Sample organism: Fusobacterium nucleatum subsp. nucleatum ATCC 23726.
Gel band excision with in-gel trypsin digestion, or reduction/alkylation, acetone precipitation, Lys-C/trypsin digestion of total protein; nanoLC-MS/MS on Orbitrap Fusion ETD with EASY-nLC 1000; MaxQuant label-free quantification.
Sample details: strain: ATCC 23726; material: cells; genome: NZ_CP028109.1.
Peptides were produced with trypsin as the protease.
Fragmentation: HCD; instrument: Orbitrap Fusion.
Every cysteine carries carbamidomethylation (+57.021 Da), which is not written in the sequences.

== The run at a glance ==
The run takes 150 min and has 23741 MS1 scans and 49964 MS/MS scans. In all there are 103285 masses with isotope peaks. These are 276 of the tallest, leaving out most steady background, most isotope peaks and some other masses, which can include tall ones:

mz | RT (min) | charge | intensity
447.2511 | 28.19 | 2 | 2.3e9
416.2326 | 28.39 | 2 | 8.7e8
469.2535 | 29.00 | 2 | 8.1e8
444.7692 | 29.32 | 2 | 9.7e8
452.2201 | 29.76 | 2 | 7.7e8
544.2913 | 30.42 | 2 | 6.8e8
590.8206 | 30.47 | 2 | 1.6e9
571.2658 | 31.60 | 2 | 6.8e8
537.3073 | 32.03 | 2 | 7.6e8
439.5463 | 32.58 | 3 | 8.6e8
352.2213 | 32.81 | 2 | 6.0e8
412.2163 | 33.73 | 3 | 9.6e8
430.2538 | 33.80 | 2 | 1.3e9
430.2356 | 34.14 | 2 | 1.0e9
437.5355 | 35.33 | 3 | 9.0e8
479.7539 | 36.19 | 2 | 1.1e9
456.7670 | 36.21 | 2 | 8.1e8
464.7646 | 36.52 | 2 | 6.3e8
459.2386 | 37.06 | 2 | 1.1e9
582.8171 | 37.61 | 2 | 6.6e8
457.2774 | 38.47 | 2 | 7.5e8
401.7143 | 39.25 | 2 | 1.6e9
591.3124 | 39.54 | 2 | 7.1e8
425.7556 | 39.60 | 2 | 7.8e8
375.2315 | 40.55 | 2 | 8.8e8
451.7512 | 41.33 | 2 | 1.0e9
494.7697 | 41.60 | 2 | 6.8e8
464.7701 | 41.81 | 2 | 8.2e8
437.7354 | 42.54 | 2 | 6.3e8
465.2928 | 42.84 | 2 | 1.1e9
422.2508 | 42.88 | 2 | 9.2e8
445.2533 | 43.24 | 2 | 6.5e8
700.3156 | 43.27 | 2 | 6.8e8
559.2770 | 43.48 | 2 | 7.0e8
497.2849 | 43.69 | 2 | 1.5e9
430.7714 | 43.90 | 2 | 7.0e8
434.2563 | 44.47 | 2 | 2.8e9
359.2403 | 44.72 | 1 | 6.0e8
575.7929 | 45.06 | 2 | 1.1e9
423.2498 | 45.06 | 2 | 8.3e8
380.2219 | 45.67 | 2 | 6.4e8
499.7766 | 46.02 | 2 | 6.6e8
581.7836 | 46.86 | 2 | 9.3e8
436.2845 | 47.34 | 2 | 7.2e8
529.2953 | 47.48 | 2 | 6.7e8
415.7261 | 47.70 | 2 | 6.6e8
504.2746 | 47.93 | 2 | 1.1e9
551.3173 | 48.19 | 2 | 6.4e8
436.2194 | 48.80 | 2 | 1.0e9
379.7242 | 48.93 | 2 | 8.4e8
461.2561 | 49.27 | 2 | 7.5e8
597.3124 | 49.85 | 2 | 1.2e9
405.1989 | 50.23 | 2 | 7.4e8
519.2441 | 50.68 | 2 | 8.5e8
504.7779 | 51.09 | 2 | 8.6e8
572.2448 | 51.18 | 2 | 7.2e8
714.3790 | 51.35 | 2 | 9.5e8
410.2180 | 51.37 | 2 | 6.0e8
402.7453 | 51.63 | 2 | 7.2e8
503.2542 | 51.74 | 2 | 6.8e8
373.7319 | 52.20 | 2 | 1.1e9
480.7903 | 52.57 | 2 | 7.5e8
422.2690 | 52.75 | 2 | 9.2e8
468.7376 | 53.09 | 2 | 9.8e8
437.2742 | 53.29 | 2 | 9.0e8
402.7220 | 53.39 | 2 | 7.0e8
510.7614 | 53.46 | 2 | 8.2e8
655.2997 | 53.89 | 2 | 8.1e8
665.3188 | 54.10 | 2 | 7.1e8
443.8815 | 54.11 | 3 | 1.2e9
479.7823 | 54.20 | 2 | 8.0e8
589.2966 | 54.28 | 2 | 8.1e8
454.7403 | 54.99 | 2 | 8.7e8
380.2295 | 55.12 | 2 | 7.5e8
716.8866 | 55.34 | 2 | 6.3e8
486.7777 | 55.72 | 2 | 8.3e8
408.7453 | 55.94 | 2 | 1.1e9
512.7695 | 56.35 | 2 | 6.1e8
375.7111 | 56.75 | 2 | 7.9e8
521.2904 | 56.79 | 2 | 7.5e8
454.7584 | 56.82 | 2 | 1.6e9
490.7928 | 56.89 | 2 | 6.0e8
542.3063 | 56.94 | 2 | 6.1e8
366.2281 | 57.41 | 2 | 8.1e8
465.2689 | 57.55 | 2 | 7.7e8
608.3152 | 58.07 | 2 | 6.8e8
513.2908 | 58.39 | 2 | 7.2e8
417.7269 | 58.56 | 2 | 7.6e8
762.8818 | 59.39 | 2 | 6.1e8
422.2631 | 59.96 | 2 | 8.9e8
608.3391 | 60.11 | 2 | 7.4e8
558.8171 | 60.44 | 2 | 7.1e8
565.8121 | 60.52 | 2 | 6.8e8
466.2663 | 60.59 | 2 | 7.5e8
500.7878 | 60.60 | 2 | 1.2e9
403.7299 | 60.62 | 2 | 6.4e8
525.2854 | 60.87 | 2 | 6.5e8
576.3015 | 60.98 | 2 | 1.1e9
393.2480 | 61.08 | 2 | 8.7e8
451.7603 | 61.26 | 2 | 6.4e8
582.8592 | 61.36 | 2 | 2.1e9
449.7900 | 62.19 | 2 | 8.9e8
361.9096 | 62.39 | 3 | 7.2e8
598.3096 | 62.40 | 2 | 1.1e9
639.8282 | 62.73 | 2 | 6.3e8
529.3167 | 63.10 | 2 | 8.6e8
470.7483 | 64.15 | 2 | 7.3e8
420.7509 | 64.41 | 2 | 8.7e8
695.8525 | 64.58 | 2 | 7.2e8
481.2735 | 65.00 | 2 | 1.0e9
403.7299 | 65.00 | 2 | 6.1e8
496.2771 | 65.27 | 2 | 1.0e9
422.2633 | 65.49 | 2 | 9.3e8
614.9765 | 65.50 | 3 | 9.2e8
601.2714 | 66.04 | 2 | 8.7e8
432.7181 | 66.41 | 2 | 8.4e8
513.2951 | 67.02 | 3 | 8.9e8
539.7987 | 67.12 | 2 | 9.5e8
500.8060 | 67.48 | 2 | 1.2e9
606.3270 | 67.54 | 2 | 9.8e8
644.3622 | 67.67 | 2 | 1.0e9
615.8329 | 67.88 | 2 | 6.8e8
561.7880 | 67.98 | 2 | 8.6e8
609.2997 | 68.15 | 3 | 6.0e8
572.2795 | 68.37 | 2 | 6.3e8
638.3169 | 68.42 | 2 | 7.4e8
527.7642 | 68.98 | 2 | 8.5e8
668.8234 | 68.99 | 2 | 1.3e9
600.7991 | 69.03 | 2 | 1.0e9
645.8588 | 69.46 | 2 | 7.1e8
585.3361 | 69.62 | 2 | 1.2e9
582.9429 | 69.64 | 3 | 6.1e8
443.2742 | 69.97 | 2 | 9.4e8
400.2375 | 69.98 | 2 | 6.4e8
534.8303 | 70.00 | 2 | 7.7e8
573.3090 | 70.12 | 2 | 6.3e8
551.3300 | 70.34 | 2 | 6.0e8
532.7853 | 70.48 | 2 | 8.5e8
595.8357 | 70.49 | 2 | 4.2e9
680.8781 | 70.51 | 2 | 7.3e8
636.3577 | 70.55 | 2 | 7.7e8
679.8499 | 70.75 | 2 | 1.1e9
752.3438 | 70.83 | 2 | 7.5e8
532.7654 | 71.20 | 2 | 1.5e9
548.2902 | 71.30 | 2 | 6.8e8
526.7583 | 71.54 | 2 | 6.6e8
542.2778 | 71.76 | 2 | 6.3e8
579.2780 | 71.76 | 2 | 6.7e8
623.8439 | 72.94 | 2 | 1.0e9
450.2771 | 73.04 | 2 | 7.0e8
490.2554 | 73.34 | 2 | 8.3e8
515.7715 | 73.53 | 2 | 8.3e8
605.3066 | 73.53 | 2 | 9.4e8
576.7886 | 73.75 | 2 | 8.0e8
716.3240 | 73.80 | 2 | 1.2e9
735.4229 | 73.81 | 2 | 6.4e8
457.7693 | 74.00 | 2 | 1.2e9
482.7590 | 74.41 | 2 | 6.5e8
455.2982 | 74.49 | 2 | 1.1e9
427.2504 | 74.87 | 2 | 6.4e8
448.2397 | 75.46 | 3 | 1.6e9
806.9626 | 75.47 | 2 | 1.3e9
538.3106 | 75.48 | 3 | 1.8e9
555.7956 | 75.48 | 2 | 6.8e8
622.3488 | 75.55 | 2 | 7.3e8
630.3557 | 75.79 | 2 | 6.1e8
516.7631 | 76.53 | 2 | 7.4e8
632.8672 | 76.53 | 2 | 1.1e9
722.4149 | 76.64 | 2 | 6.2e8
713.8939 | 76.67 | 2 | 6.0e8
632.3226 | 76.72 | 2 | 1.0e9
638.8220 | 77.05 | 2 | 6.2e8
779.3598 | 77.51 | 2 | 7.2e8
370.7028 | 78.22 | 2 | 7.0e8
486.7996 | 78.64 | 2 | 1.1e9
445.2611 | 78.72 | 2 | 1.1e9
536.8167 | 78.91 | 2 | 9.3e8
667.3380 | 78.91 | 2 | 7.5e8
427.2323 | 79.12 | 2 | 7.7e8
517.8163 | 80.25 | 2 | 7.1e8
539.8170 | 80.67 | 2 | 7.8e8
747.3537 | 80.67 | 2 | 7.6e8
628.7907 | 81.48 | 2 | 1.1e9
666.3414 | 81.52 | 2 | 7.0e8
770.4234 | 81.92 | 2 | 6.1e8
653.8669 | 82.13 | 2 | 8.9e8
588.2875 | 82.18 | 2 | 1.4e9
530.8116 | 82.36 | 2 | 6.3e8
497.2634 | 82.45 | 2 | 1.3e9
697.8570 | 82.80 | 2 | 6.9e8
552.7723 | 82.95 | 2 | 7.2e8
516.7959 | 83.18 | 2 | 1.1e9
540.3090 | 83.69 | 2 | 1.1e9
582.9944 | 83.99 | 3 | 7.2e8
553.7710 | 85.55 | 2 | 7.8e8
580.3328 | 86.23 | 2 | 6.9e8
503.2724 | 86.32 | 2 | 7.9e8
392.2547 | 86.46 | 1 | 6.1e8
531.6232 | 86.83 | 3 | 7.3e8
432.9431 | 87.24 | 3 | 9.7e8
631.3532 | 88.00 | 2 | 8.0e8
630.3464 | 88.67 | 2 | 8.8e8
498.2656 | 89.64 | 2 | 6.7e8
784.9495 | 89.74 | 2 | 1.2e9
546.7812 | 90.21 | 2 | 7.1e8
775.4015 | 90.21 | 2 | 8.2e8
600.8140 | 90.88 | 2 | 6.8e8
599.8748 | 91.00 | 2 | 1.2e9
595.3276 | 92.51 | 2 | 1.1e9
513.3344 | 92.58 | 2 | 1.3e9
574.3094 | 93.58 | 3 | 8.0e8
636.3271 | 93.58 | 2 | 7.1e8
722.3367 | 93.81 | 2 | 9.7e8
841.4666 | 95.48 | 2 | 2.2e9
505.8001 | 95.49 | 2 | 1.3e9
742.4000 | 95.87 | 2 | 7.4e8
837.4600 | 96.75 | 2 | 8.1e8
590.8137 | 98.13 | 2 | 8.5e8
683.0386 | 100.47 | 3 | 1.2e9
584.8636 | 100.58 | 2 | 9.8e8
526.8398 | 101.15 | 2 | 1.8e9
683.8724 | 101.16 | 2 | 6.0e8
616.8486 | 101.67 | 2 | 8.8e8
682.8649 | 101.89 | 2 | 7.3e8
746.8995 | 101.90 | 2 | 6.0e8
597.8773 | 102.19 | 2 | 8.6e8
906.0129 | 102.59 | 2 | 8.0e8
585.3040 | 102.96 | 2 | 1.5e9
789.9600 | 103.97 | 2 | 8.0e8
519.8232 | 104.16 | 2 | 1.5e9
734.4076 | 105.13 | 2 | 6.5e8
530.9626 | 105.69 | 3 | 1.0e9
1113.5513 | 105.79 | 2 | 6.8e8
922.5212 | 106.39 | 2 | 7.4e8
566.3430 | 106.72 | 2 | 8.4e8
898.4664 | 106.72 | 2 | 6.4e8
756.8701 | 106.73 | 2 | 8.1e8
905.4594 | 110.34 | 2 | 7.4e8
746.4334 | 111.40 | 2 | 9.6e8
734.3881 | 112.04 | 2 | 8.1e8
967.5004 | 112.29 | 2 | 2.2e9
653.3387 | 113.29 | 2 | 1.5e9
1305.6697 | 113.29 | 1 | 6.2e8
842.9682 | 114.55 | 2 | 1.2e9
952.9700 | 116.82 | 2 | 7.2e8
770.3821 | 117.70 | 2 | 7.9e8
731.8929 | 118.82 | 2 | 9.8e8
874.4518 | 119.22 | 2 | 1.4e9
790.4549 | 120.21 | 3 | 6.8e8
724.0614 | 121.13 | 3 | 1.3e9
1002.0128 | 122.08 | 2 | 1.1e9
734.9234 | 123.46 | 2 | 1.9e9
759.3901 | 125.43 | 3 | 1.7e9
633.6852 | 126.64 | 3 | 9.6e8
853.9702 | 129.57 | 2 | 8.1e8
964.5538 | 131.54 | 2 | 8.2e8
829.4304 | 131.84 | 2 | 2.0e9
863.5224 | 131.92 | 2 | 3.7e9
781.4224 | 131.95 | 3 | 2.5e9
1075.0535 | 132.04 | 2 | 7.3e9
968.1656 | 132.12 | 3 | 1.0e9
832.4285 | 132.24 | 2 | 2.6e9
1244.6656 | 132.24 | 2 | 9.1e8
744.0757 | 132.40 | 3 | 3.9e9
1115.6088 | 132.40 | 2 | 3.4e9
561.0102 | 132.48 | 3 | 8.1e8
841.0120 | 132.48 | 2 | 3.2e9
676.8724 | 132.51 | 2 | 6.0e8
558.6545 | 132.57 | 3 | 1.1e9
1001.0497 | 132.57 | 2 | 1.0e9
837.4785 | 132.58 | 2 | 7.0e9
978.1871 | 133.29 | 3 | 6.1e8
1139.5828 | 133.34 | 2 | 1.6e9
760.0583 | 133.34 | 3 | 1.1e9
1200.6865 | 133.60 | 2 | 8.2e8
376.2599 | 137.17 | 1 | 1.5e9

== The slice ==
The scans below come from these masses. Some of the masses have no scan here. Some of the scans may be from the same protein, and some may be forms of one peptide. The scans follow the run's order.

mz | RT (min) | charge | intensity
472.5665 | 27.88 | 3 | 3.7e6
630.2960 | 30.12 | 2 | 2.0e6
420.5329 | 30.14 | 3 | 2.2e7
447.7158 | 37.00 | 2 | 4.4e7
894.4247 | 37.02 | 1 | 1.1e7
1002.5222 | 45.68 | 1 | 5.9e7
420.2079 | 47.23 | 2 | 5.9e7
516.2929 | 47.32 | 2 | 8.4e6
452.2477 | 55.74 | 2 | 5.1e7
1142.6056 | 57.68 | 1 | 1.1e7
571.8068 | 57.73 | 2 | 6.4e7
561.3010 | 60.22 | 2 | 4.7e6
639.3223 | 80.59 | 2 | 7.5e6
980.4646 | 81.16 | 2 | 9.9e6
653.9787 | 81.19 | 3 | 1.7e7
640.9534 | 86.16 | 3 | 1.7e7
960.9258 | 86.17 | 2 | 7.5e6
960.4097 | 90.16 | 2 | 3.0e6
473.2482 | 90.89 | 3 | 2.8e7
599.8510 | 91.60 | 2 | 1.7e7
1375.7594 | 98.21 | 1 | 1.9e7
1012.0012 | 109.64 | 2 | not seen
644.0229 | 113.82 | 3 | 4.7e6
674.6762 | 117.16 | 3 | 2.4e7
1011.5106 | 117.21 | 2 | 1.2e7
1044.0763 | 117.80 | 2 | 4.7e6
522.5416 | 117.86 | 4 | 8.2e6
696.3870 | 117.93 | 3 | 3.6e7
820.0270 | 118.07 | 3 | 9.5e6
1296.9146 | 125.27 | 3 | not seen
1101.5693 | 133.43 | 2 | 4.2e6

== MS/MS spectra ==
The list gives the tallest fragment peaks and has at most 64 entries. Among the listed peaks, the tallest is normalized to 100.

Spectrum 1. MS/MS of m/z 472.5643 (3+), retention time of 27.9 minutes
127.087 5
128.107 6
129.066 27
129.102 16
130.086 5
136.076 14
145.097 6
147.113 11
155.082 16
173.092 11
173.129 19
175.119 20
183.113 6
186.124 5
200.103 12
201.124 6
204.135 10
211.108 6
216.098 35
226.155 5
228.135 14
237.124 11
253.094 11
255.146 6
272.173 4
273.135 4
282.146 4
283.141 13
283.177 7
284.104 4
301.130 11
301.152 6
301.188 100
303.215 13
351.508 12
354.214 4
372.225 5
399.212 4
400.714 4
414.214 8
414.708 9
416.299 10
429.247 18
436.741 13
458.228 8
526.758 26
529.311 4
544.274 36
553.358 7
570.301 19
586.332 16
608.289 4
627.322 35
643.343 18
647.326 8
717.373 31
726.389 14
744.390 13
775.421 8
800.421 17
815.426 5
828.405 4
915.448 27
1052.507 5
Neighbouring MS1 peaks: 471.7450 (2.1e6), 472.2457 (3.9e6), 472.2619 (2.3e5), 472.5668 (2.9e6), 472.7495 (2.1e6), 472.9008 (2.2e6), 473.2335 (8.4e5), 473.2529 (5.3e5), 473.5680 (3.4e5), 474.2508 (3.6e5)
Best candidate: VTYHDSCHLKR
Conf.: high, 90%
Peak assignments: 175.12 [y1], 303.22 [y2], 416.30 [y3], 553.36 [y4], 800.42 [y6], 400.71 [y6++], 915.45 [y7], 458.23 [y7++], 1052.51 [y8], 526.76 [y8++], 351.51 [y8+++], 608.29 [y9++], 201.12 [b2], 183.11 [b2-H2O], 173.13 [a2], 136.08 [Y immonium]

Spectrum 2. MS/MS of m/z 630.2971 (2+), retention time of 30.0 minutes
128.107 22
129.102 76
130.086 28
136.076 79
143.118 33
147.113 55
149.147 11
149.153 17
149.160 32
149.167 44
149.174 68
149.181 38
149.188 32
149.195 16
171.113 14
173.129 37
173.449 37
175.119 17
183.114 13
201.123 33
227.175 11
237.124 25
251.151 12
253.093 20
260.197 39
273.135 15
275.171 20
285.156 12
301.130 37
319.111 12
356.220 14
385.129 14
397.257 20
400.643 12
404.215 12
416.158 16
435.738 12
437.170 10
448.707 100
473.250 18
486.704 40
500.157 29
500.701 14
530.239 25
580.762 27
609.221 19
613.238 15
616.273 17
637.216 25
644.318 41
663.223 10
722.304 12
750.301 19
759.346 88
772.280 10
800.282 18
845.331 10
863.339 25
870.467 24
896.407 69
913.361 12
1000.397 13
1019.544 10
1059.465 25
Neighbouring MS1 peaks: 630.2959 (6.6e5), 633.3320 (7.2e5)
Compared with scan 1, this peptide measures about 156.09 Da lighter. The peaks in common include scan 1's b2. Moved by the same mass, divided by the ion's charge: scan 1's y4 to 397.26 (y3 here), y6 to 644.32 (y5 here), y7 to 759.35 (y6 here), y8 to 896.41 (y7 here), y8++ to 448.71 (y7++ here).
Best candidate: VTYHDSCHLK
Conf.: very high, 99%
Peak assignments: 147.11 [y1], 260.20 [y2], 397.26 [y3], 644.32 [y5], 759.35 [y6], 896.41 [y7], 448.71 [y7++], 1059.47 [y8], 530.24 [y8++], 580.76 [y9++], 201.12 [b2], 616.27 [b5], 863.34 [b7], 1000.40 [b8], 500.70 [b8++], 129.10 [y1-H2O], 130.09 [y1-NH3], 183.11 [b2-H2O], 845.33 [b7-H2O], 173.13 [a2], 251.15 [int(HL)], 253.09 [int(HD)], 273.14 [int(YH-CO)], 301.13 [int(YH)], 385.13 [int(SCH)], 416.16 [int(YHD)], 500.16 [int(HDSC)], 136.08 [Y immonium]

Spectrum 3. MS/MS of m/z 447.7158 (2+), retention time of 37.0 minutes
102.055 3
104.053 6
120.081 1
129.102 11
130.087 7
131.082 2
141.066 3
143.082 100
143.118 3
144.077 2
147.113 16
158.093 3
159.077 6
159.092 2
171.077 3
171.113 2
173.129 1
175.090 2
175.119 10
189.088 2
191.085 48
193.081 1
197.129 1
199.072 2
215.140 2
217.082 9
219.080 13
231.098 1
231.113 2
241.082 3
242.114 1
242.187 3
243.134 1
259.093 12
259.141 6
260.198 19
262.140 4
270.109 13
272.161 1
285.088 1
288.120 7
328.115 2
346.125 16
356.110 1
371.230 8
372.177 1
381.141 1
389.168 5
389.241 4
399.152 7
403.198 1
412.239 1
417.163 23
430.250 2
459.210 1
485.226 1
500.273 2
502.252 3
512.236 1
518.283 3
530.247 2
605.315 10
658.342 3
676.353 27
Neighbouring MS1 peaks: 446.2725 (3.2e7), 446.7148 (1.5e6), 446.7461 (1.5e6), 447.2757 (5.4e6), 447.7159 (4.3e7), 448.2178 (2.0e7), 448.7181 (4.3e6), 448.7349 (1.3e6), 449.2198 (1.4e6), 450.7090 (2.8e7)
Best candidate: SMASEEIK
Conf.: very high, 99%
Peak assignments: 147.11 [y1], 260.20 [y2], 389.24 [y3], 518.28 [y4], 605.32 [y5], 676.35 [y6], 219.08 [b2], 129.10 [y1-H2O], 130.09 [y1-NH3], 242.19 [y2-H2O], 371.23 [y3-H2O], 500.27 [y4-H2O], 658.34 [y6-H2O], 191.09 [a2], 270.11 [int(ASE-H2O)], 288.12 [int(ASE)], 328.12 [int(SEE-H2O)], 346.13 [int(SEE)], 372.18 [int(EEI)], 417.16 [int(ASEE)], 459.21 [int(SEEI)], 102.06 [E immonium], 104.05 [M immonium]

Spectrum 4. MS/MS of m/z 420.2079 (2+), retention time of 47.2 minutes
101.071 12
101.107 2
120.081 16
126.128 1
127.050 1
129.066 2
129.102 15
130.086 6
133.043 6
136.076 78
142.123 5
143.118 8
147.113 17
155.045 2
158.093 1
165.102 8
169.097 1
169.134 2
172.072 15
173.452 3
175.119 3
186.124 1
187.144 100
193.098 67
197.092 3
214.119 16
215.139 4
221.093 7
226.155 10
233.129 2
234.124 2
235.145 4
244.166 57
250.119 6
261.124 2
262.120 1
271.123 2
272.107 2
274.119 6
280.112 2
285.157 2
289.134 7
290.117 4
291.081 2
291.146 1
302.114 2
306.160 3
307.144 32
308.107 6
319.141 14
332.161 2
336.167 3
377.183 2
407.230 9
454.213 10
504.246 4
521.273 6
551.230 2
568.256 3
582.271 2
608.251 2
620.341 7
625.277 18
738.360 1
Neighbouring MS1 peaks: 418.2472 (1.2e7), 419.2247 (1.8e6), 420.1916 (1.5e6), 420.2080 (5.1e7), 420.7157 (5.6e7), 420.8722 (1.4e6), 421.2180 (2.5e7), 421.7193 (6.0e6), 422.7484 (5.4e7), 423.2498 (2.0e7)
Best candidate: TLGNFCK
Conf.: very high, 99%
Peak assignments: 147.11 [y1], 307.14 [y2], 454.21 [y3], 568.26 [y4], 625.28 [y5], 738.36 [y6], 215.14 [b2], 129.10 [y1-H2O], 130.09 [y1-NH3], 289.13 [y2-H2O], 290.12 [y2-NH3], 551.23 [y4-NH3], 608.25 [y5-NH3], 187.14 [a2], 244.17 [a3], 172.07 [int(GN)], 234.12 [int(NF-CO)], 262.12 [int(NF)], 280.11 [int(FC-CO)], 285.16 [int(LGN)], 308.11 [int(FC)], 319.14 [int(GNF)], 101.11 [K immonium], 120.08 [F immonium], 133.04 [C(cam) immonium]

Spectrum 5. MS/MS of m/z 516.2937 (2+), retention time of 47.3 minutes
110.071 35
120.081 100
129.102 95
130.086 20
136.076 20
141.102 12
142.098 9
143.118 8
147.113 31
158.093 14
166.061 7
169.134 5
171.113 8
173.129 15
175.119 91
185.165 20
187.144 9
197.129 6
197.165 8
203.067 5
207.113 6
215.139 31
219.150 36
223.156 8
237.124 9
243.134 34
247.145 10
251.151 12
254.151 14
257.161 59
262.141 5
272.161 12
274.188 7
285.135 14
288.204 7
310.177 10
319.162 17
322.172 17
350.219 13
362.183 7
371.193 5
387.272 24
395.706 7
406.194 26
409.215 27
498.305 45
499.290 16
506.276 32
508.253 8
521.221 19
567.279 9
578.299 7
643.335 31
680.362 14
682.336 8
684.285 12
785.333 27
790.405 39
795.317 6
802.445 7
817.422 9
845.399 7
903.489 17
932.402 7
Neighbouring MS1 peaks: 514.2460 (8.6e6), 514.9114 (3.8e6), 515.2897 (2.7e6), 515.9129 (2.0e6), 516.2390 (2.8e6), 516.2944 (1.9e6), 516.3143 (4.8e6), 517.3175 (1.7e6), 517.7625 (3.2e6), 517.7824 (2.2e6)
Best candidate: KLFHSMLR
Conf.: very high, 99%
Peak assignments: 175.12 [y1], 288.20 [y2], 506.28 [y4], 643.34 [y5], 322.17 [y5++], 790.41 [y6], 395.71 [y6++], 903.49 [y7], 158.09 [y1-NH3], 110.07 [H immonium], 120.08 [F immonium]
Another precursor seems to contribute: VFTYDSGDK, 2+, precursor 516.24. Ions: 147.11 [y1], 247.15 [b2], 262.14 [y2], 319.16 [y3], 406.19 [y4], 521.22 [y5], 684.29 [y6], 785.33 [y7], 932.40 [y8]

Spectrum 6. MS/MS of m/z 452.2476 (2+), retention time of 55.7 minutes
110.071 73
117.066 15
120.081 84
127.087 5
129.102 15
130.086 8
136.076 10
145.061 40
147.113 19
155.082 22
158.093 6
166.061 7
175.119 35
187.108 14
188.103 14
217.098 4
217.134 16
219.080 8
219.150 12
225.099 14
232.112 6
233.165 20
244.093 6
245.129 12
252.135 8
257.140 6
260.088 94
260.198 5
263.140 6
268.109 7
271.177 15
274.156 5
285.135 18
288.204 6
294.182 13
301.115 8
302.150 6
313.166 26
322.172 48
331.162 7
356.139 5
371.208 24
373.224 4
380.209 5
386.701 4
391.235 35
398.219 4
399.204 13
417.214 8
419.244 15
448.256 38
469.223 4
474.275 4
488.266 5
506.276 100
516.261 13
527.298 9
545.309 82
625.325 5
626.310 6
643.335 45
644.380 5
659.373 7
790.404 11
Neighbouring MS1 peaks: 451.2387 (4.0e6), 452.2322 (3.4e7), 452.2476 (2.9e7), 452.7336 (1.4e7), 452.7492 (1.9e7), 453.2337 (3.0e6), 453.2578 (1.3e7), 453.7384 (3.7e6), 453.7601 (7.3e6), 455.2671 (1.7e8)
Compared with scan 5, this peptide measures about 128.09 Da lighter. Shared peaks include scan 5's y1, y2, y4, y5, y5++ and y6.
Best candidate: LFHSMLR
Conf.: very high, 99%
Peak assignments: 175.12 [y1], 288.20 [y2], 419.24 [y3], 506.28 [y4], 643.34 [y5], 322.17 [y5++], 790.40 [y6], 398.22 [b3], 158.09 [y1-NH3], 271.18 [y2-NH3], 488.27 [y4-H2O], 245.13 [y4-NH3++], 625.33 [y5-H2O], 626.31 [y5-NH3], 313.17 [y5-H2O++], 386.70 [y6-H2O++], 380.21 [b3-H2O], 233.17 [a2], 219.08 [int(SM)], 225.10 [int(HS)], 257.14 [int(FH-CO)], 285.14 [int(FH)], 356.14 [int(HSM)], 469.22 [int(HSML)], 110.07 [H immonium], 120.08 [F immonium]
Another precursor seems to contribute: SGDVPGPFK, 2+, precursor 452.23. Ions: 145.06 [b2], 147.11 [y1], 260.09 [b3], 294.18 [y2], 391.24 [y3], 448.26 [y4], 545.31 [y5], 644.38 [y6]

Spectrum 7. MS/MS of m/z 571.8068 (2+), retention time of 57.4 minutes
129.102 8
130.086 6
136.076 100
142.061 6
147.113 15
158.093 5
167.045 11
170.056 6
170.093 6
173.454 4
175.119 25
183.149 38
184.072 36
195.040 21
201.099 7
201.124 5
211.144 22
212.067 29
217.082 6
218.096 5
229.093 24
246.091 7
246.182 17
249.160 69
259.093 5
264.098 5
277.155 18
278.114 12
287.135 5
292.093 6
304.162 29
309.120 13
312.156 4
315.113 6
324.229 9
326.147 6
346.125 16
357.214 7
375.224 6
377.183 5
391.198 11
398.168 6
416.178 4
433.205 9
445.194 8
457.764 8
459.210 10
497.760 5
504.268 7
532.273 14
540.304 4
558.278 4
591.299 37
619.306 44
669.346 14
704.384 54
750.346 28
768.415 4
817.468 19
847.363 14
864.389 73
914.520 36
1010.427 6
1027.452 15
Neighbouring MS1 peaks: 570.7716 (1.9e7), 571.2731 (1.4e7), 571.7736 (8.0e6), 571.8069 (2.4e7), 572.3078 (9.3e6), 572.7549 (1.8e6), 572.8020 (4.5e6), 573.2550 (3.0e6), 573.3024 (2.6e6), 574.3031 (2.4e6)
Best candidate: NNPIISEEVK
Conf.: very high, 99%
Peak assignments: 147.11 [y1], 246.18 [y2], 375.22 [y3], 504.27 [y4], 591.30 [y5], 704.38 [y6], 817.47 [y7], 914.52 [y8], 457.76 [y8++], 229.09 [b2], 326.15 [b3], 129.10 [y1-H2O], 130.09 [y1-NH3], 357.21 [y3-H2O], 212.07 [b2-NH3], 309.12 [b3-NH3], 201.10 [a2], 324.23 [int(PII)], 346.13 [int(SEE)], 445.19 [int(SEEV)], 459.21 [int(ISEE)], 540.30 [int(PIISE)], 669.35 [int(PIISEE)]
Another precursor seems to contribute: LYNMSVEER, 2+, precursor 570.77. Ions: 175.12 [y1], 277.16 [b2], 304.16 [y2], 391.20 [b3], 433.21 [y3], 532.27 [y4], 619.31 [y5], 750.35 [y6], 864.39 [y7], 1027.45 [y8]

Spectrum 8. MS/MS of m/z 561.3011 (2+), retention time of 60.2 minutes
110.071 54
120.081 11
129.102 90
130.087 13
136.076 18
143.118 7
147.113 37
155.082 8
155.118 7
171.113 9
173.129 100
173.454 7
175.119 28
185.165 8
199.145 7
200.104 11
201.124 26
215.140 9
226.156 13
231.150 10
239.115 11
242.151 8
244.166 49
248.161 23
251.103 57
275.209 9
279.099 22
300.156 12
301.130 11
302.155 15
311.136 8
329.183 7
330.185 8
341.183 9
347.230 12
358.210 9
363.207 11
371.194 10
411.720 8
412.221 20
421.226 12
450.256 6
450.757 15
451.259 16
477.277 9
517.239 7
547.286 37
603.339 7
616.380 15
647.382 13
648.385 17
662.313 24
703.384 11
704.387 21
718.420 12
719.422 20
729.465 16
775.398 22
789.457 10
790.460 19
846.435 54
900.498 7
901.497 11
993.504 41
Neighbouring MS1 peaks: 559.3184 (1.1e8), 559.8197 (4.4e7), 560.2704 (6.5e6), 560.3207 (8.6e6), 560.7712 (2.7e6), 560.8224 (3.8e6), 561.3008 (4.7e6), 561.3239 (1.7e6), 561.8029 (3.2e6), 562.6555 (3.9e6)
Best candidate: KFALDAVSDR
Conf.: very high, 99%
Peak assignments: 175.12 [y1], 547.29 [y5], 662.31 [y6], 775.40 [y7], 846.44 [y8], 993.50 [y9], 330.19 [b3-NH3], 120.08 [F immonium]

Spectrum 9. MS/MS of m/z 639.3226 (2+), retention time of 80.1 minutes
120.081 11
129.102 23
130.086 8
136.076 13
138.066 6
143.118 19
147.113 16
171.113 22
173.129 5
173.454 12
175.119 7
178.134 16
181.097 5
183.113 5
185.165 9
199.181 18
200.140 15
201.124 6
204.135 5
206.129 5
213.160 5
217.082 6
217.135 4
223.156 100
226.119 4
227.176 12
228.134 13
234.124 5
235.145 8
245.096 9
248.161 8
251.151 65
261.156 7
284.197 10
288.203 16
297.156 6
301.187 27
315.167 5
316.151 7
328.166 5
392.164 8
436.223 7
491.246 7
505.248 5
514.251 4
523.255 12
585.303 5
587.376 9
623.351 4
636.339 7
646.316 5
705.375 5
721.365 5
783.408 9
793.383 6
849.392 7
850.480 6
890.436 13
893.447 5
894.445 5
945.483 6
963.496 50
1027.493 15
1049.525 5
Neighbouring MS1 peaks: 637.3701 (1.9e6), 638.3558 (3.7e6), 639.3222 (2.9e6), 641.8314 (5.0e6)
Best candidate: HLPM(+15.99)FLSGMTK
Conf.: very high, 99%
Peak assignments: 147.11 [y1], 248.16 [y2], 436.22 [y4], 523.26 [y5], 636.34 [y6], 783.41 [y7], 1027.49 [y9], 514.25 [y9++], 251.15 [b2], 129.10 [y1-H2O], 130.09 [y1-NH3], 505.25 [y5-H2O], 963.50 [y9-CH4SO], 223.16 [a2], 392.16 [int(PM(+15.99)F)], 120.08 [F immonium]

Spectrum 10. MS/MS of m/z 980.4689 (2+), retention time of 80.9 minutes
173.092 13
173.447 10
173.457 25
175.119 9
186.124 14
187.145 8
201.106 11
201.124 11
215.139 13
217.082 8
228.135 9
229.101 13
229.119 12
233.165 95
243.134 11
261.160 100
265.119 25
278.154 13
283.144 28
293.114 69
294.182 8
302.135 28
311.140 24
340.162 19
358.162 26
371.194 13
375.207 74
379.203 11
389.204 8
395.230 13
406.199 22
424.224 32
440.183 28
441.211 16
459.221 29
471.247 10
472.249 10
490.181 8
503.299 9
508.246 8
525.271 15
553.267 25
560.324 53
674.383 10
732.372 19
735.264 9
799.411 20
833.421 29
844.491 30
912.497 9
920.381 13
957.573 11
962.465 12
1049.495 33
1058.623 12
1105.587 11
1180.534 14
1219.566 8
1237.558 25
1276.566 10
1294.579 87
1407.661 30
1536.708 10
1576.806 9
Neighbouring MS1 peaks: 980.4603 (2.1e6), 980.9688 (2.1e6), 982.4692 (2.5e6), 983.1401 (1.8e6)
Best candidate: LFYELGGMSETGDGKPMK
Conf.: very high, 99%
Peak assignments: 278.15 [y2], 375.21 [y3], 503.30 [y4], 560.32 [y5], 732.37 [y7], 833.42 [y8], 962.47 [y9], 1049.50 [y10], 1180.53 [y11], 1237.56 [y12], 1294.58 [y13], 1407.66 [y14], 1536.71 [y15], 261.16 [b2], 424.22 [b3], 553.27 [b4], 1276.57 [y13-H2O], 233.17 [a2], 525.27 [a4], 186.12 [int(GK)], 201.11 [int(PM-CO)], 215.14 [int(EL-CO)], 217.08 [int(SE)], 228.14 [int(LGG)], 229.10 [int(PM)], 243.13 [int(EL)], 265.12 [int(YE-CO)], 283.14 [int(FY-CO)], 293.11 [int(YE)], 311.14 [int(FY)], 406.20 [int(YEL)], 440.18 [int(FYE)]

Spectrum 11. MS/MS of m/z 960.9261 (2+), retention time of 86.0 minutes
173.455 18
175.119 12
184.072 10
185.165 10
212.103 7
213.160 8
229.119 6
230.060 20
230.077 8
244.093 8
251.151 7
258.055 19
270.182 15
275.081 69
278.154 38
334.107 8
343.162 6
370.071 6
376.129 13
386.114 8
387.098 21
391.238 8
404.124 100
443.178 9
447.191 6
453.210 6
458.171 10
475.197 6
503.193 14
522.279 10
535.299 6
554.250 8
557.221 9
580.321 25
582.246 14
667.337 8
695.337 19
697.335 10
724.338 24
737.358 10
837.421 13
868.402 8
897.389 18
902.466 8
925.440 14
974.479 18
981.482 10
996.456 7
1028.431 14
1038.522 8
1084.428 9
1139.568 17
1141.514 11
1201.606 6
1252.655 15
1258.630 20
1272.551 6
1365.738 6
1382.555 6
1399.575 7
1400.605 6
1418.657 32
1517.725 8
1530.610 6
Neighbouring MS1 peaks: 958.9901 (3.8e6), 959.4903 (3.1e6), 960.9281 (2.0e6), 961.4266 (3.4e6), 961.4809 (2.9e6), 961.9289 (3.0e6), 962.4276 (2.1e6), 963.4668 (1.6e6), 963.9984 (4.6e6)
Best candidate: CNEVCGGGLHISDMIMK
Conf.: very high, 99%
Peak assignments: 278.15 [y2], 391.24 [y3], 522.28 [y4], 724.34 [y6], 837.42 [y7], 974.48 [y8], 1201.61 [y11], 1258.63 [y12], 1418.66 [y13], 1517.73 [y14], 275.08 [b2], 404.12 [b3], 503.19 [b4], 1084.43 [b10], 1399.58 [b13], 1530.61 [b14], 258.06 [b2-NH3], 386.11 [b3-H2O], 387.10 [b3-NH3], 1382.56 [b13-NH3], 376.13 [a3], 475.20 [a4], 229.12 [int(EV)], 244.09 [int(NE)], 251.15 [int(LH)], 334.11 [int(SDM)], 343.16 [int(NEV)], 447.19 [int(ISDM)], 453.21 [int(HISD)]

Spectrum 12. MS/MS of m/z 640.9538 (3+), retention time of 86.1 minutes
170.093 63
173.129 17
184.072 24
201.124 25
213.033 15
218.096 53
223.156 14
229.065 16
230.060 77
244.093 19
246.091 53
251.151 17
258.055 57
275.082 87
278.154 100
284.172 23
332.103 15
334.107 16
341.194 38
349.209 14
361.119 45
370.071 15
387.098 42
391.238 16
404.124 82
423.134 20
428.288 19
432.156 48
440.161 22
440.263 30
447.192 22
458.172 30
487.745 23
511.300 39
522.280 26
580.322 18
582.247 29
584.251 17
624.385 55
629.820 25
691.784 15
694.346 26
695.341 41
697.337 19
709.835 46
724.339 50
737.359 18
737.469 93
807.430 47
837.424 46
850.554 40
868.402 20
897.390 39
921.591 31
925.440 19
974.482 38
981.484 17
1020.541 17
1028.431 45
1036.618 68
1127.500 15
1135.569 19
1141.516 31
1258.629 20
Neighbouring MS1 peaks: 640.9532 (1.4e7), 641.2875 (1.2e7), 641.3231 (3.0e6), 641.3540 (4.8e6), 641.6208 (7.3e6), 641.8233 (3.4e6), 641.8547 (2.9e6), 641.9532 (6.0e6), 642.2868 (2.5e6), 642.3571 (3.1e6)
The same neutral mass as scan 11, in a different charge state and at about the same time. Recurring here: scan 11's b3, y2, y3, y4, y6, y7, y8 and y12.
Best candidate: CNEVCGGGLHISDMIMK
Conf.: very high, 99%
Peak assignments: 278.15 [y2], 391.24 [y3], 522.28 [y4], 724.34 [y6], 837.42 [y7], 974.48 [y8], 487.75 [y8++], 1258.63 [y12], 629.82 [y12++], 709.84 [y13++], 275.08 [b2], 404.12 [b3], 258.06 [b2-NH3], 387.10 [b3-NH3], 691.78 [b13-NH3++], 332.10 [int(CGGG)], 334.11 [int(SDM)], 447.19 [int(ISDM)]
Another precursor seems to contribute: NMDAIIIAVGHK, 2+, precursor 641.35. Ions: 246.09 [b2], 284.17 [y2], 341.19 [y3], 361.12 [b3], 432.16 [b4], 440.26 [y4], 511.30 [y5], 624.39 [y6], 737.47 [y7], 850.55 [y8], 921.59 [y9], 1036.62 [y10]

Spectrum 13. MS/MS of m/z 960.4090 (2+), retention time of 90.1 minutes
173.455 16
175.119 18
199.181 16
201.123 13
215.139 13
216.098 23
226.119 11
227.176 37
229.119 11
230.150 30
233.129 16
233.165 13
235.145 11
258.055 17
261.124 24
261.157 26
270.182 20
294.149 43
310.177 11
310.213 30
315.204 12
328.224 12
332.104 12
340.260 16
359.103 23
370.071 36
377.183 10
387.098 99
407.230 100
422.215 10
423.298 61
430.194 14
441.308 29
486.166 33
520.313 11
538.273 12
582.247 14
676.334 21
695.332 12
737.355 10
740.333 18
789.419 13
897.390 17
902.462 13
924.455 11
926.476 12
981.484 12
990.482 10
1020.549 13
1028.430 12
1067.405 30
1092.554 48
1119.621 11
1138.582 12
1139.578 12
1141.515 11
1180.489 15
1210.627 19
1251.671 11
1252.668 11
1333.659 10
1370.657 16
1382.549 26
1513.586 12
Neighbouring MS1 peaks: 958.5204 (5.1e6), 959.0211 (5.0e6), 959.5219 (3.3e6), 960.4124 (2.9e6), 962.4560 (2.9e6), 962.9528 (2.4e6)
Best candidate: CN(-17.03)EVCGGGLHISDMIM(+15.99)K
Conf.: moderate, 75%
Peak assignments: 294.15 [y2], 407.23 [y3], 538.27 [y4], 740.33 [y6], 990.48 [y8], 258.06 [b2], 387.10 [b3], 486.17 [b4], 1067.41 [b10], 1180.49 [b11], 1382.55 [b13], 1513.59 [b14], 230.15 [y2-CH4SO], 676.33 [y6-CH4SO], 789.42 [y7-CH4SO], 926.48 [y8-CH4SO], 1210.63 [y12-CH4SO], 1370.66 [y13-CH4SO], 370.07 [b3-NH3], 359.10 [a3], 332.10 [int(CGGG)]

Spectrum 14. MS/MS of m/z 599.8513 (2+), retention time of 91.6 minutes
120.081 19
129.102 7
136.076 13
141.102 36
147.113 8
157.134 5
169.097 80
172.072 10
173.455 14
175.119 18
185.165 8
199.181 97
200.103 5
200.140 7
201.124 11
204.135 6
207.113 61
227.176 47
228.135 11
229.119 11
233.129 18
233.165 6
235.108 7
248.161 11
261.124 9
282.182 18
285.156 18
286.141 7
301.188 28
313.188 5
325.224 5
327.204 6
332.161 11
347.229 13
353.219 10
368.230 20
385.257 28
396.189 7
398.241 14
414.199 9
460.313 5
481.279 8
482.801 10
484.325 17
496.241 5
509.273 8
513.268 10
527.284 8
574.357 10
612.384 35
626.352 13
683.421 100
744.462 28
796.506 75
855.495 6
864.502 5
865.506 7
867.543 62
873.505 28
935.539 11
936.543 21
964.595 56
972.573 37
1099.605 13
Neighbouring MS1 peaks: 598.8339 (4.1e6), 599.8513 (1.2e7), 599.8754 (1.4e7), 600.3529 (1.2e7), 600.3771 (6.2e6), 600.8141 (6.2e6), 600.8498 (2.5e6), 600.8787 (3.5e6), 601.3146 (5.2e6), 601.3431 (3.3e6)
Best candidate: SFPAIAQVPLR
Conf.: very high, 99%
Peak assignments: 175.12 [y1], 385.26 [y3], 484.33 [y4], 612.38 [y5], 683.42 [y6], 796.51 [y7], 867.54 [y8], 964.60 [y9], 482.80 [y9++], 235.11 [b2], 332.16 [b3], 368.23 [y3-NH3], 207.11 [a2], 282.18 [int(PAI)], 313.19 [int(IAQ)], 353.22 [int(PAIA)], 481.28 [int(PAIAQ)], 120.08 [F immonium]

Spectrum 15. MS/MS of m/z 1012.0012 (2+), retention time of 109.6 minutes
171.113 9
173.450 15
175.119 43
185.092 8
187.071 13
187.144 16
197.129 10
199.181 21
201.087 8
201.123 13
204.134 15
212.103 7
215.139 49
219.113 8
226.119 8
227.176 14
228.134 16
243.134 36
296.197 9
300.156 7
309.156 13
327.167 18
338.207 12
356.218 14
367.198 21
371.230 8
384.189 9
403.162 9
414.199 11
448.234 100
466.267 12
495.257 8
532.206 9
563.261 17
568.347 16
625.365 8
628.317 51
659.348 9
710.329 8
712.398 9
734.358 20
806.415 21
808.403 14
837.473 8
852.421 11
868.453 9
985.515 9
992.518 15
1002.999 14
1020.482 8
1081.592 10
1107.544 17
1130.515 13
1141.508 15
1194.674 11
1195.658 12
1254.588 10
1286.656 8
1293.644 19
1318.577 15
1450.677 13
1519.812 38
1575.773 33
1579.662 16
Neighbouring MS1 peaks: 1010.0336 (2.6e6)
Best candidate: EILAEPDFREIFN(+0.98)CIR
Conf.: very high, 99%
Peak assignments: 175.12 [y1], 448.23 [y3], 563.26 [y4], 710.33 [y5], 628.32 [y9++], 734.36 [y11++], 243.13 [b2], 356.22 [b3], 1575.77 [b13], 1450.68 [y11-NH3], 338.21 [b3-H2O], 215.14 [a2], 1003.00 [parent-H2O++]

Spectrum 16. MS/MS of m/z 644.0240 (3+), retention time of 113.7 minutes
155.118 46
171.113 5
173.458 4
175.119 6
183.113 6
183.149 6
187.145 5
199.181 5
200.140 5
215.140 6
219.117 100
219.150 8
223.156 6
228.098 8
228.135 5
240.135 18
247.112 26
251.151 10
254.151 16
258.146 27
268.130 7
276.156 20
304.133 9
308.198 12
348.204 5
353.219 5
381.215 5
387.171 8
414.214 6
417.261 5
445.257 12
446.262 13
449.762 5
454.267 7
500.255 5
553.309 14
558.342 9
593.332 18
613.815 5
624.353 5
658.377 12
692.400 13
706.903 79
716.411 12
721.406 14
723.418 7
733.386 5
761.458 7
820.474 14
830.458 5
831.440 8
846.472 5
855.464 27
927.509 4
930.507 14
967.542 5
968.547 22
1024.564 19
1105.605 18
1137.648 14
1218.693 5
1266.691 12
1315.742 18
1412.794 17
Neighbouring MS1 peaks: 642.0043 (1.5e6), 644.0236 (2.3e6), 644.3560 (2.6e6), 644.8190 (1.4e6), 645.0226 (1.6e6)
Best candidate: M(+15.99)VGTLPPIHLYVFGIEK
Conf.: very high, 99%
Peak assignments: 276.16 [y2], 446.26 [y4], 593.33 [y5], 692.40 [y6], 855.46 [y7], 968.55 [y8], 1105.61 [y9], 553.31 [y9++], 1218.69 [y10], 1315.74 [y11], 658.38 [y11++], 1412.79 [y12], 706.90 [y12++], 247.11 [b2], 304.13 [b3], 258.15 [y2-H2O], 183.11 [b2-CH4SO], 240.14 [b3-CH4SO], 387.17 [b4-H2O], 454.27 [b5-CH4SO], 500.26 [b5-H2O], 761.46 [b8-CH4SO], 219.12 [a2], 171.11 [int(GI)], 187.15 [int(TL-CO)], 215.14 [int(TL)], 223.16 [int(IH-CO)], 251.15 [int(IH)], 308.20 [int(LPP)], 348.20 [int(PIH)], 414.21 [int(HLY)], 445.26 [int(PPIH)], 558.34 [int(PPIHL)], 624.35 [int(PIHLY)], 721.41 [int(PPIHLY)], 723.42 [int(PIHLYV)]

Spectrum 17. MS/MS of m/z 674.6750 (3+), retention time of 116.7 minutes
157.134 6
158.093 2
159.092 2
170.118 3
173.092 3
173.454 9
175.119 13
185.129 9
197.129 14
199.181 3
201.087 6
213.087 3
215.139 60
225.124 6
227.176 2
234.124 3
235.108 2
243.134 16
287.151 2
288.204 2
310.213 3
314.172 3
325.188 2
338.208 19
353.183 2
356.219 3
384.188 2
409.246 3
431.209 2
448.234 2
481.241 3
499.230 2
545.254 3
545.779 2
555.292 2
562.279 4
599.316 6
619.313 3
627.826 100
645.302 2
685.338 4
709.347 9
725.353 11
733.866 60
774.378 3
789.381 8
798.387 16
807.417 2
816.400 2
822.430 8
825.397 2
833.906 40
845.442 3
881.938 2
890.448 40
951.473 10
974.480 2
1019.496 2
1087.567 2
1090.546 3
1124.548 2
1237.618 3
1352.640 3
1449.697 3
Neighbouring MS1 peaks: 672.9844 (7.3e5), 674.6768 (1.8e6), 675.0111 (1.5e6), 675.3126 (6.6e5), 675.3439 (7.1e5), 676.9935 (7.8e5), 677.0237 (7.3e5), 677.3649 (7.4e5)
Against scan 15, this peptide measures about 0.98 Da lighter. The peaks in common include scan 15's b2, b3, y1 and y3. Moved by the same mass, divided by the ion's charge: scan 15's y4 to 562.28, y5 to 709.35, y9++ to 627.83, y11++ to 733.87.
Best candidate: EILAEPDFREIFNCIR
Conf.: very high, 99%
Peak assignments: 175.12 [y1], 288.20 [y2], 448.23 [y3], 562.28 [y4], 709.35 [y5], 822.43 [y6], 951.47 [y7], 627.83 [y9++], 685.34 [y10++], 733.87 [y11++], 798.39 [y12++], 833.91 [y13++], 890.45 [y14++], 243.13 [b2], 356.22 [b3], 158.09 [y1-NH3], 431.21 [y3-NH3], 545.25 [y4-NH3], 1090.55 [y8-NH3], 545.78 [y8-NH3++], 1237.62 [y9-NH3], 619.31 [y9-NH3++], 1352.64 [y10-NH3], 1449.70 [y11-NH3], 725.35 [y11-NH3++], 789.38 [y12-H2O++], 825.40 [y13-NH3++], 881.94 [y14-NH3++], 225.12 [b2-H2O], 338.21 [b3-H2O], 409.25 [b4-H2O], 215.14 [a2], 157.13 [int(LA-CO)], 173.09 [int(AE-CO)], 185.13 [int(LA)], 199.18 [int(IL-CO)], 201.09 [int(AE)], 213.09 [int(PD)], 227.18 [int(IL)], 314.17 [int(LAE)], 645.30 [int(PDFRE)]

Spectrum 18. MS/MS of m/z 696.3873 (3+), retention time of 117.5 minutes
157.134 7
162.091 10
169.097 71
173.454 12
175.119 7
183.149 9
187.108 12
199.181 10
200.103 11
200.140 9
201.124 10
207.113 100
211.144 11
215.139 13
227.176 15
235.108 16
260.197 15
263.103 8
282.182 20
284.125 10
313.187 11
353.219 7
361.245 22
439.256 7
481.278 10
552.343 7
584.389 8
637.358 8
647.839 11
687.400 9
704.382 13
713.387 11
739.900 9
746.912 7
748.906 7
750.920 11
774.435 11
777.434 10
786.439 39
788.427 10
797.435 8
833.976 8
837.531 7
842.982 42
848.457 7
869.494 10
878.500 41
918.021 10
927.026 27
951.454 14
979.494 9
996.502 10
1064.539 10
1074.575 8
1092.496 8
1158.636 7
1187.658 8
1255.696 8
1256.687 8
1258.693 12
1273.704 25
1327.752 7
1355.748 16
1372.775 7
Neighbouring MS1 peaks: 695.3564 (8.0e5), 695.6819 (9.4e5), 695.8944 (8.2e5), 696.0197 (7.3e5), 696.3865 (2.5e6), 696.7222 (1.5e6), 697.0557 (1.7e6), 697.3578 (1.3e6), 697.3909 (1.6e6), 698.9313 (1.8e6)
Relative to scan 14, this peptide measures about 888.45 Da heavier. The peaks in common include that scan's b2. Shifted by that mass, divided by the ion's charge: that scan's y3 to 1273.70 (y10 here), y4 to 1372.78 (y11 here), y9++ to 927.03 (y16++ here).
Best candidate: SFPAIAQVPLRDFFHTIK
Conf.: very high, 99%
Peak assignments: 260.20 [y2], 361.25 [y3], 1273.70 [y10], 637.36 [y10++], 1372.78 [y11], 750.92 [y12++], 786.44 [y13++], 842.98 [y14++], 878.50 [y15++], 927.03 [y16++], 235.11 [b2], 481.28 [y4-NH3], 774.44 [y6-H2O], 1158.64 [y9-H2O], 1255.70 [y10-H2O], 1256.69 [y10-NH3], 1355.75 [y11-NH3], 777.43 [y13-H2O++], 833.98 [y14-H2O++], 869.49 [y15-H2O++], 918.02 [y16-H2O++], 713.39 [b13-NH3++], 207.11 [a2], 169.10 [int(PA)], 183.15 [int(PL-CO)], 200.10 [int(AQ)], 211.14 [int(PL)], 215.14 [int(TI)], 263.10 [int(DF)], 282.18 [int(PAI)], 313.19 [int(IAQ)], 353.22 [int(PAIA)]

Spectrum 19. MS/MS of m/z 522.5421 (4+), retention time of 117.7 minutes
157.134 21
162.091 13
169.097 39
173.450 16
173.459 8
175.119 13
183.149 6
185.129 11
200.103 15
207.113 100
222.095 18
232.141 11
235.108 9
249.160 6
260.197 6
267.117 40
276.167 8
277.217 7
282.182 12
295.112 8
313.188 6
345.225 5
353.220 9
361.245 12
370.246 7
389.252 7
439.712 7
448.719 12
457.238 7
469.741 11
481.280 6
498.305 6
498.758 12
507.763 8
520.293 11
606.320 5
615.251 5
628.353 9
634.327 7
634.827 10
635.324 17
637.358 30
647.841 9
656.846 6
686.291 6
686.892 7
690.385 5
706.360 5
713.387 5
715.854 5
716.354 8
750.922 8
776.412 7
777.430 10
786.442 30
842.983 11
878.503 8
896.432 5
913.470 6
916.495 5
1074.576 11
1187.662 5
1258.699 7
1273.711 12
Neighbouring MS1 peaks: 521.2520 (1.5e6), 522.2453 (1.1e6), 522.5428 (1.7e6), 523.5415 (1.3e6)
Same neutral mass as scan 18, at another charge and at about the same time. The peaks in common include scan 18's y2, y3, y10, y10++, y12++, y13++, y14++ and y15++.
Best candidate: SFPAIAQVPLRDFFHTIK
Conf.: very high, 99%
Peak assignments: 260.20 [y2], 361.25 [y3], 498.31 [y4], 1273.71 [y10], 637.36 [y10++], 686.89 [y11++], 750.92 [y12++], 786.44 [y13++], 842.98 [y14++], 878.50 [y15++], 235.11 [b2], 481.28 [y4-NH3], 628.35 [y5-NH3], 777.43 [y13-H2O++], 713.39 [b13-NH3++], 207.11 [a2], 282.18 [int(PAI)], 313.19 [int(IAQ)], 353.22 [int(PAIA)], 776.41 [int(PLRDFF)]

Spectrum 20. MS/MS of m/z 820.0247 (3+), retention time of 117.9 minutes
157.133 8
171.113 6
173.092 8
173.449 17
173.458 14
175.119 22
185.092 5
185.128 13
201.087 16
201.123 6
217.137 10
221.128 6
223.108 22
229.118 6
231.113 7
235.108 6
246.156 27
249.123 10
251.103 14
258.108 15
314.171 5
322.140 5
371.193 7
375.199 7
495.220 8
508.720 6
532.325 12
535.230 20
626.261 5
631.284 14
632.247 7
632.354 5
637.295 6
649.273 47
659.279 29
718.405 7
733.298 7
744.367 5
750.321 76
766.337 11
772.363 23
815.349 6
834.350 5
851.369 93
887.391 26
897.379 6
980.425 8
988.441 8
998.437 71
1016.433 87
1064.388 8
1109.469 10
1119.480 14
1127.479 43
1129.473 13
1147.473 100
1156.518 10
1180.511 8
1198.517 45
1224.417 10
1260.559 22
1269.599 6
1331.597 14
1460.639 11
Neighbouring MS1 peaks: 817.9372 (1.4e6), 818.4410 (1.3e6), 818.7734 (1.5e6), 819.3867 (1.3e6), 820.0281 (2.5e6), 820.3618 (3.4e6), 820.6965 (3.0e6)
Best candidate: SYAAEHIDEMIAEFTTNCEAR
Conf.: low, 50%
Lower-ranked matches: SYAAEHLDEMIAEFTTNCEAR, low, 50%
Peak assignments (top candidate): 175.12 [y1], 246.16 [y2], 375.20 [y3], 535.23 [y4], 649.27 [y5], 750.32 [y6], 851.37 [y7], 998.44 [y8], 1127.48 [y9], 1198.52 [y10], 251.10 [b2], 322.14 [b3], 659.28 [b6], 772.36 [b7], 887.39 [b8], 1016.43 [b9], 508.72 [b9++], 1147.47 [b10], 1260.56 [b11], 1331.60 [b12], 1460.64 [b13], 632.25 [y5-NH3], 733.30 [y6-NH3], 834.35 [y7-NH3], 980.43 [y8-H2O], 1109.47 [y9-H2O], 1180.51 [y10-H2O], 1129.47 [b10-H2O], 223.11 [a2], 631.28 [a6], 744.37 [a7], 988.44 [a9], 1119.48 [a10], 157.13 [int(IA-CO)], 173.09 [int(AE-CO)], 185.13 [int(IA)], 201.09 [int(AE)], 201.12 [int(ID-CO)], 221.13 [int(FT-CO)], 229.12 [int(ID)], 231.11 [int(FT-H2O)], 235.11 [int(YA)], 249.12 [int(FT)], 314.17 [int(IAE)], 495.22 [int(EHID)]

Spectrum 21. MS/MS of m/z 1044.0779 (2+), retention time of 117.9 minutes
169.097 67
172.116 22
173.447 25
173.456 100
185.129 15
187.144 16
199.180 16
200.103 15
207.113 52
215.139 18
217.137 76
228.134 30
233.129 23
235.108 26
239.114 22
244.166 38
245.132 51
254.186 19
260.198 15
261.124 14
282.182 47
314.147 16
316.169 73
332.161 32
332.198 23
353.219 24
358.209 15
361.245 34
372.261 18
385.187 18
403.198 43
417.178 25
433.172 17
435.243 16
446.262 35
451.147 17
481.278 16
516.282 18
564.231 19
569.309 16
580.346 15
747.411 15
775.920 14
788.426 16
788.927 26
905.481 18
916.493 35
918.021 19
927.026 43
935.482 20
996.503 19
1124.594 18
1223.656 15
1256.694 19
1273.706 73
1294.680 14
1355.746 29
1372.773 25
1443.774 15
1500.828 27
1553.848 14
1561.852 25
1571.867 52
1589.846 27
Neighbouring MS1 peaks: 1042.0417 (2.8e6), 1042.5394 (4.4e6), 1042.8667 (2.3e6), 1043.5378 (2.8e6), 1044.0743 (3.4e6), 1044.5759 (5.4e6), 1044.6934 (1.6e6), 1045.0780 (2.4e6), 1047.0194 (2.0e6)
The same neutral mass as scan 18, in a different charge state and at about the same time. The peaks in common include that scan's b2, y2, y3, y10, y11 and y16++.
Best candidate: SFPAIAQVPLRDFFHTIK
Conf.: very high, 99%
Peak assignments: 260.20 [y2], 361.25 [y3], 1273.71 [y10], 1372.77 [y11], 1500.83 [y12], 1571.87 [y13], 927.03 [y16++], 235.11 [b2], 332.16 [b3], 403.20 [b4], 516.28 [b5], 1589.85 [b14], 481.28 [y4-NH3], 1355.75 [y11-NH3], 1553.85 [y13-H2O], 918.02 [y16-H2O++], 314.15 [b3-H2O], 385.19 [b4-H2O], 569.31 [b6-H2O], 905.48 [b16-H2O++], 207.11 [a2], 1561.85 [a14], 282.18 [int(PAI)], 353.22 [int(PAIA)], 580.35 [int(PAIAQV)]

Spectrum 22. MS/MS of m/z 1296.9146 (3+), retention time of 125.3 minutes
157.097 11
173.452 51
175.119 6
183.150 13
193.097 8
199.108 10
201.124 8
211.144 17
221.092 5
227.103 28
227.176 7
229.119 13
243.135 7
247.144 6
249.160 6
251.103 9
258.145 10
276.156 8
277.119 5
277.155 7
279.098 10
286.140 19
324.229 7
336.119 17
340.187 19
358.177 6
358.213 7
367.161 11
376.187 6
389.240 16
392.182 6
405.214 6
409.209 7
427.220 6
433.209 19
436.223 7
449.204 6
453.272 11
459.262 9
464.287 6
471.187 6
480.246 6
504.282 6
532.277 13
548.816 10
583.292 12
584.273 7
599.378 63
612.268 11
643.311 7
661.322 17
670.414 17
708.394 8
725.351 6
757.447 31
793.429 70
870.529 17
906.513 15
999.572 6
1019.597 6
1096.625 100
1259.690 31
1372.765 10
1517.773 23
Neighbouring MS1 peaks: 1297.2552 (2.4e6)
Best candidate: GVEFVEM(+15.99)NDCDNCCGFGGSYSLLYPEISAPILEK as its M+2 isotope
Conf.: moderate, 80%
Lower-ranked matches: GVEFVEM(+15.99)N(+0.98)DCDNCCGFGGSYSLLYPEISAPILEK as its M+1 isotope, very low, 5%
Peak assignments (top candidate): 276.16 [y2], 389.24 [y3], 599.38 [y5], 670.41 [y6], 757.45 [y7], 870.53 [y8], 999.57 [y9], 1096.63 [y10], 548.82 [y10++], 1259.69 [y11], 1372.77 [y12], 157.10 [b2], 286.14 [b3], 433.21 [b4], 532.28 [b5], 661.32 [b6], 643.31 [b6-H2O], 258.15 [a3], 405.21 [a4], 504.28 [a5], 183.15 [int(PI-CO)], 199.11 [int(PE-CO)], 201.12 [int(SL)], 211.14 [int(PI)], 227.10 [int(PE)], 227.18 [int(LL)], 229.12 [int(VE)], 243.14 [int(EI)], 247.14 [int(FV)], 249.16 [int(LY-CO)], 251.10 [int(SY)], 277.12 [int(EF)], 277.16 [int(LY)], 324.23 [int(PIL)], 340.19 [int(PEI)], 358.18 [int(VEF-H2O)], 376.19 [int(VEF)], 427.22 [int(PEIS)], 453.27 [int(PILE)]

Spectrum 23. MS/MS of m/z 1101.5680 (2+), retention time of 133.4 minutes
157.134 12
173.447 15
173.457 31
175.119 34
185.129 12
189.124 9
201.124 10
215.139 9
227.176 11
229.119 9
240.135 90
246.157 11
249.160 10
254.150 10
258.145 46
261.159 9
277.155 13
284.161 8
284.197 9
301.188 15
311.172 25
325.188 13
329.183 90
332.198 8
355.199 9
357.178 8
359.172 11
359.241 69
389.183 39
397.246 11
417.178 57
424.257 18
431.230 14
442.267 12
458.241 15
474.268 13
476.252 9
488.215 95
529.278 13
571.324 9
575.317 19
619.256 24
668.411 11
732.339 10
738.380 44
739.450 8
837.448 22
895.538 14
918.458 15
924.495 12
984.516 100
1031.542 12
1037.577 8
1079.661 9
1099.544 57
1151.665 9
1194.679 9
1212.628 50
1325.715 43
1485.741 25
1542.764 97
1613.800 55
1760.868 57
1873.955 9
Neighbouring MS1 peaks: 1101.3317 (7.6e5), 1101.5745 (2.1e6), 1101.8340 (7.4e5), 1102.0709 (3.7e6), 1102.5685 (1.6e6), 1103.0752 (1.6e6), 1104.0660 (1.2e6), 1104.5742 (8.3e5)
Best candidate: GTVAIFAGCLLDFVYTDLAR
Conf.: very high, 99%
Peak assignments: 175.12 [y1], 246.16 [y2], 359.24 [y3], 474.27 [y4], 575.32 [y5], 738.38 [y6], 837.45 [y7], 984.52 [y8], 1099.54 [y9], 1212.63 [y10], 1325.72 [y11], 1485.74 [y12], 1542.76 [y13], 1613.80 [y14], 1760.87 [y15], 1873.96 [y16], 258.15 [b3], 329.18 [b4], 442.27 [b5], 240.14 [b3-H2O], 311.17 [b4-H2O], 424.26 [b5-H2O], 571.32 [b6-H2O], 301.19 [a4], 157.13 [int(AI-CO)], 185.13 [int(AI)], 201.12 [int(TV)], 227.18 [int(LL)], 229.12 [int(LD)], 261.16 [int(IF)], 284.20 [int(VAI)], 332.20 [int(AIF)]

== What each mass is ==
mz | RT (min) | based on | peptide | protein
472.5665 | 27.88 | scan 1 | VTYHDSCHLKR | Putative iron-sulfur cluster-binding protein (D5REL8)
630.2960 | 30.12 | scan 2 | VTYHDSCHLK | Putative iron-sulfur cluster-binding protein (D5REL8)
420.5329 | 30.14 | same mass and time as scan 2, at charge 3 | VTYHDSCHLK | Putative iron-sulfur cluster-binding protein (D5REL8)
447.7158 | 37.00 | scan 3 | SMASEEIK | Putative iron-sulfur cluster-binding protein (D5REL8)
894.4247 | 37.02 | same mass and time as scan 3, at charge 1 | SMASEEIK | Putative iron-sulfur cluster-binding protein (D5REL8)
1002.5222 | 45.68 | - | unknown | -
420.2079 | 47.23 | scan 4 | TLGNFCK | Putative iron-sulfur cluster-binding protein (D5REL8)
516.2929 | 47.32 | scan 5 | KLFHSMLR | Putative iron-sulfur cluster-binding protein (D5REL8)
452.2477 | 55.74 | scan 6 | LFHSMLR | Putative iron-sulfur cluster-binding protein (D5REL8)
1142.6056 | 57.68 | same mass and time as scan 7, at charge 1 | NNPIISEEVK | Putative iron-sulfur cluster-binding protein (D5REL8)
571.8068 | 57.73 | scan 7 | NNPIISEEVK | Putative iron-sulfur cluster-binding protein (D5REL8)
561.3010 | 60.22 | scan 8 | KFALDAVSDR | Putative iron-sulfur cluster-binding protein (D5REL8)
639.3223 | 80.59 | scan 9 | HLPM(+15.99)FLSGMTK | Putative iron-sulfur cluster-binding protein (D5REL8)
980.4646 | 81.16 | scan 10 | LFYELGGMSETGDGKPMK | Putative iron-sulfur cluster-binding protein (D5REL8)
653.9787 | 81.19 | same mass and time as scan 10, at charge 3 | LFYELGGMSETGDGKPMK | Putative iron-sulfur cluster-binding protein (D5REL8)
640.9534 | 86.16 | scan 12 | CNEVCGGGLHISDMIMK | Putative iron-sulfur cluster-binding protein (D5REL8)
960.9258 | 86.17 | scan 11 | CNEVCGGGLHISDMIMK | Putative iron-sulfur cluster-binding protein (D5REL8)
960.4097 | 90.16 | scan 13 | CN(-17.03)EVCGGGLHISDMIM(+15.99)K (uncertain) | Putative iron-sulfur cluster-binding protein (D5REL8), if the peptide is right
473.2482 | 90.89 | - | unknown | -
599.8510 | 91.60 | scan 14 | SFPAIAQVPLR | Putative iron-sulfur cluster-binding protein (D5REL8)
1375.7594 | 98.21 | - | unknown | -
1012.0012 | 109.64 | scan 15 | EILAEPDFREIFN(+0.98)CIR | Putative iron-sulfur cluster-binding protein (D5REL8)
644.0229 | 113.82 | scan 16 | M(+15.99)VGTLPPIHLYVFGIEK | Putative iron-sulfur cluster-binding protein (D5REL8)
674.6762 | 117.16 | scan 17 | EILAEPDFREIFNCIR | Putative iron-sulfur cluster-binding protein (D5REL8)
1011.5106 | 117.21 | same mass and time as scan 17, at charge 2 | EILAEPDFREIFNCIR | Putative iron-sulfur cluster-binding protein (D5REL8)
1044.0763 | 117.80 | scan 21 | SFPAIAQVPLRDFFHTIK | Putative iron-sulfur cluster-binding protein (D5REL8)
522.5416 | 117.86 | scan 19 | SFPAIAQVPLRDFFHTIK | Putative iron-sulfur cluster-binding protein (D5REL8)
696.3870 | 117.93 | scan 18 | SFPAIAQVPLRDFFHTIK | Putative iron-sulfur cluster-binding protein (D5REL8)
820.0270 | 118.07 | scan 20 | SYAAEHIDEMIAEFTTNCEAR (I or L uncertain) | Putative iron-sulfur cluster-binding protein (D5REL8)
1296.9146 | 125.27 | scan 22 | GVEFVEM(+15.99)NDCDNCCGFGGSYSLLYPEISAPILEK as its M+2 isotope (uncertain) | Putative iron-sulfur cluster-binding protein (D5REL8)
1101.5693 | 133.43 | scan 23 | GTVAIFAGCLLDFVYTDLAR | Putative iron-sulfur cluster-binding protein (D5REL8)

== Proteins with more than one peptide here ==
- Scans 1, 2, 3, 4, 5, 6, 7, 8, 9, 10, 11, 12, 14, 15, 16, 17, 18, 19, 20, 21, 22 and 23: 18 peptides of Putative iron-sulfur cluster-binding protein (HMPREF0397_1653, D5REL8). These scans cover residues 22-28, 55-75, 109-116, 172-181, 222-238, 301-316, 371-387, 402-419, 437-447, 450-467, 475-494, 589-617 and 634-667 of its 719 residues. Scan 13 may belong here too.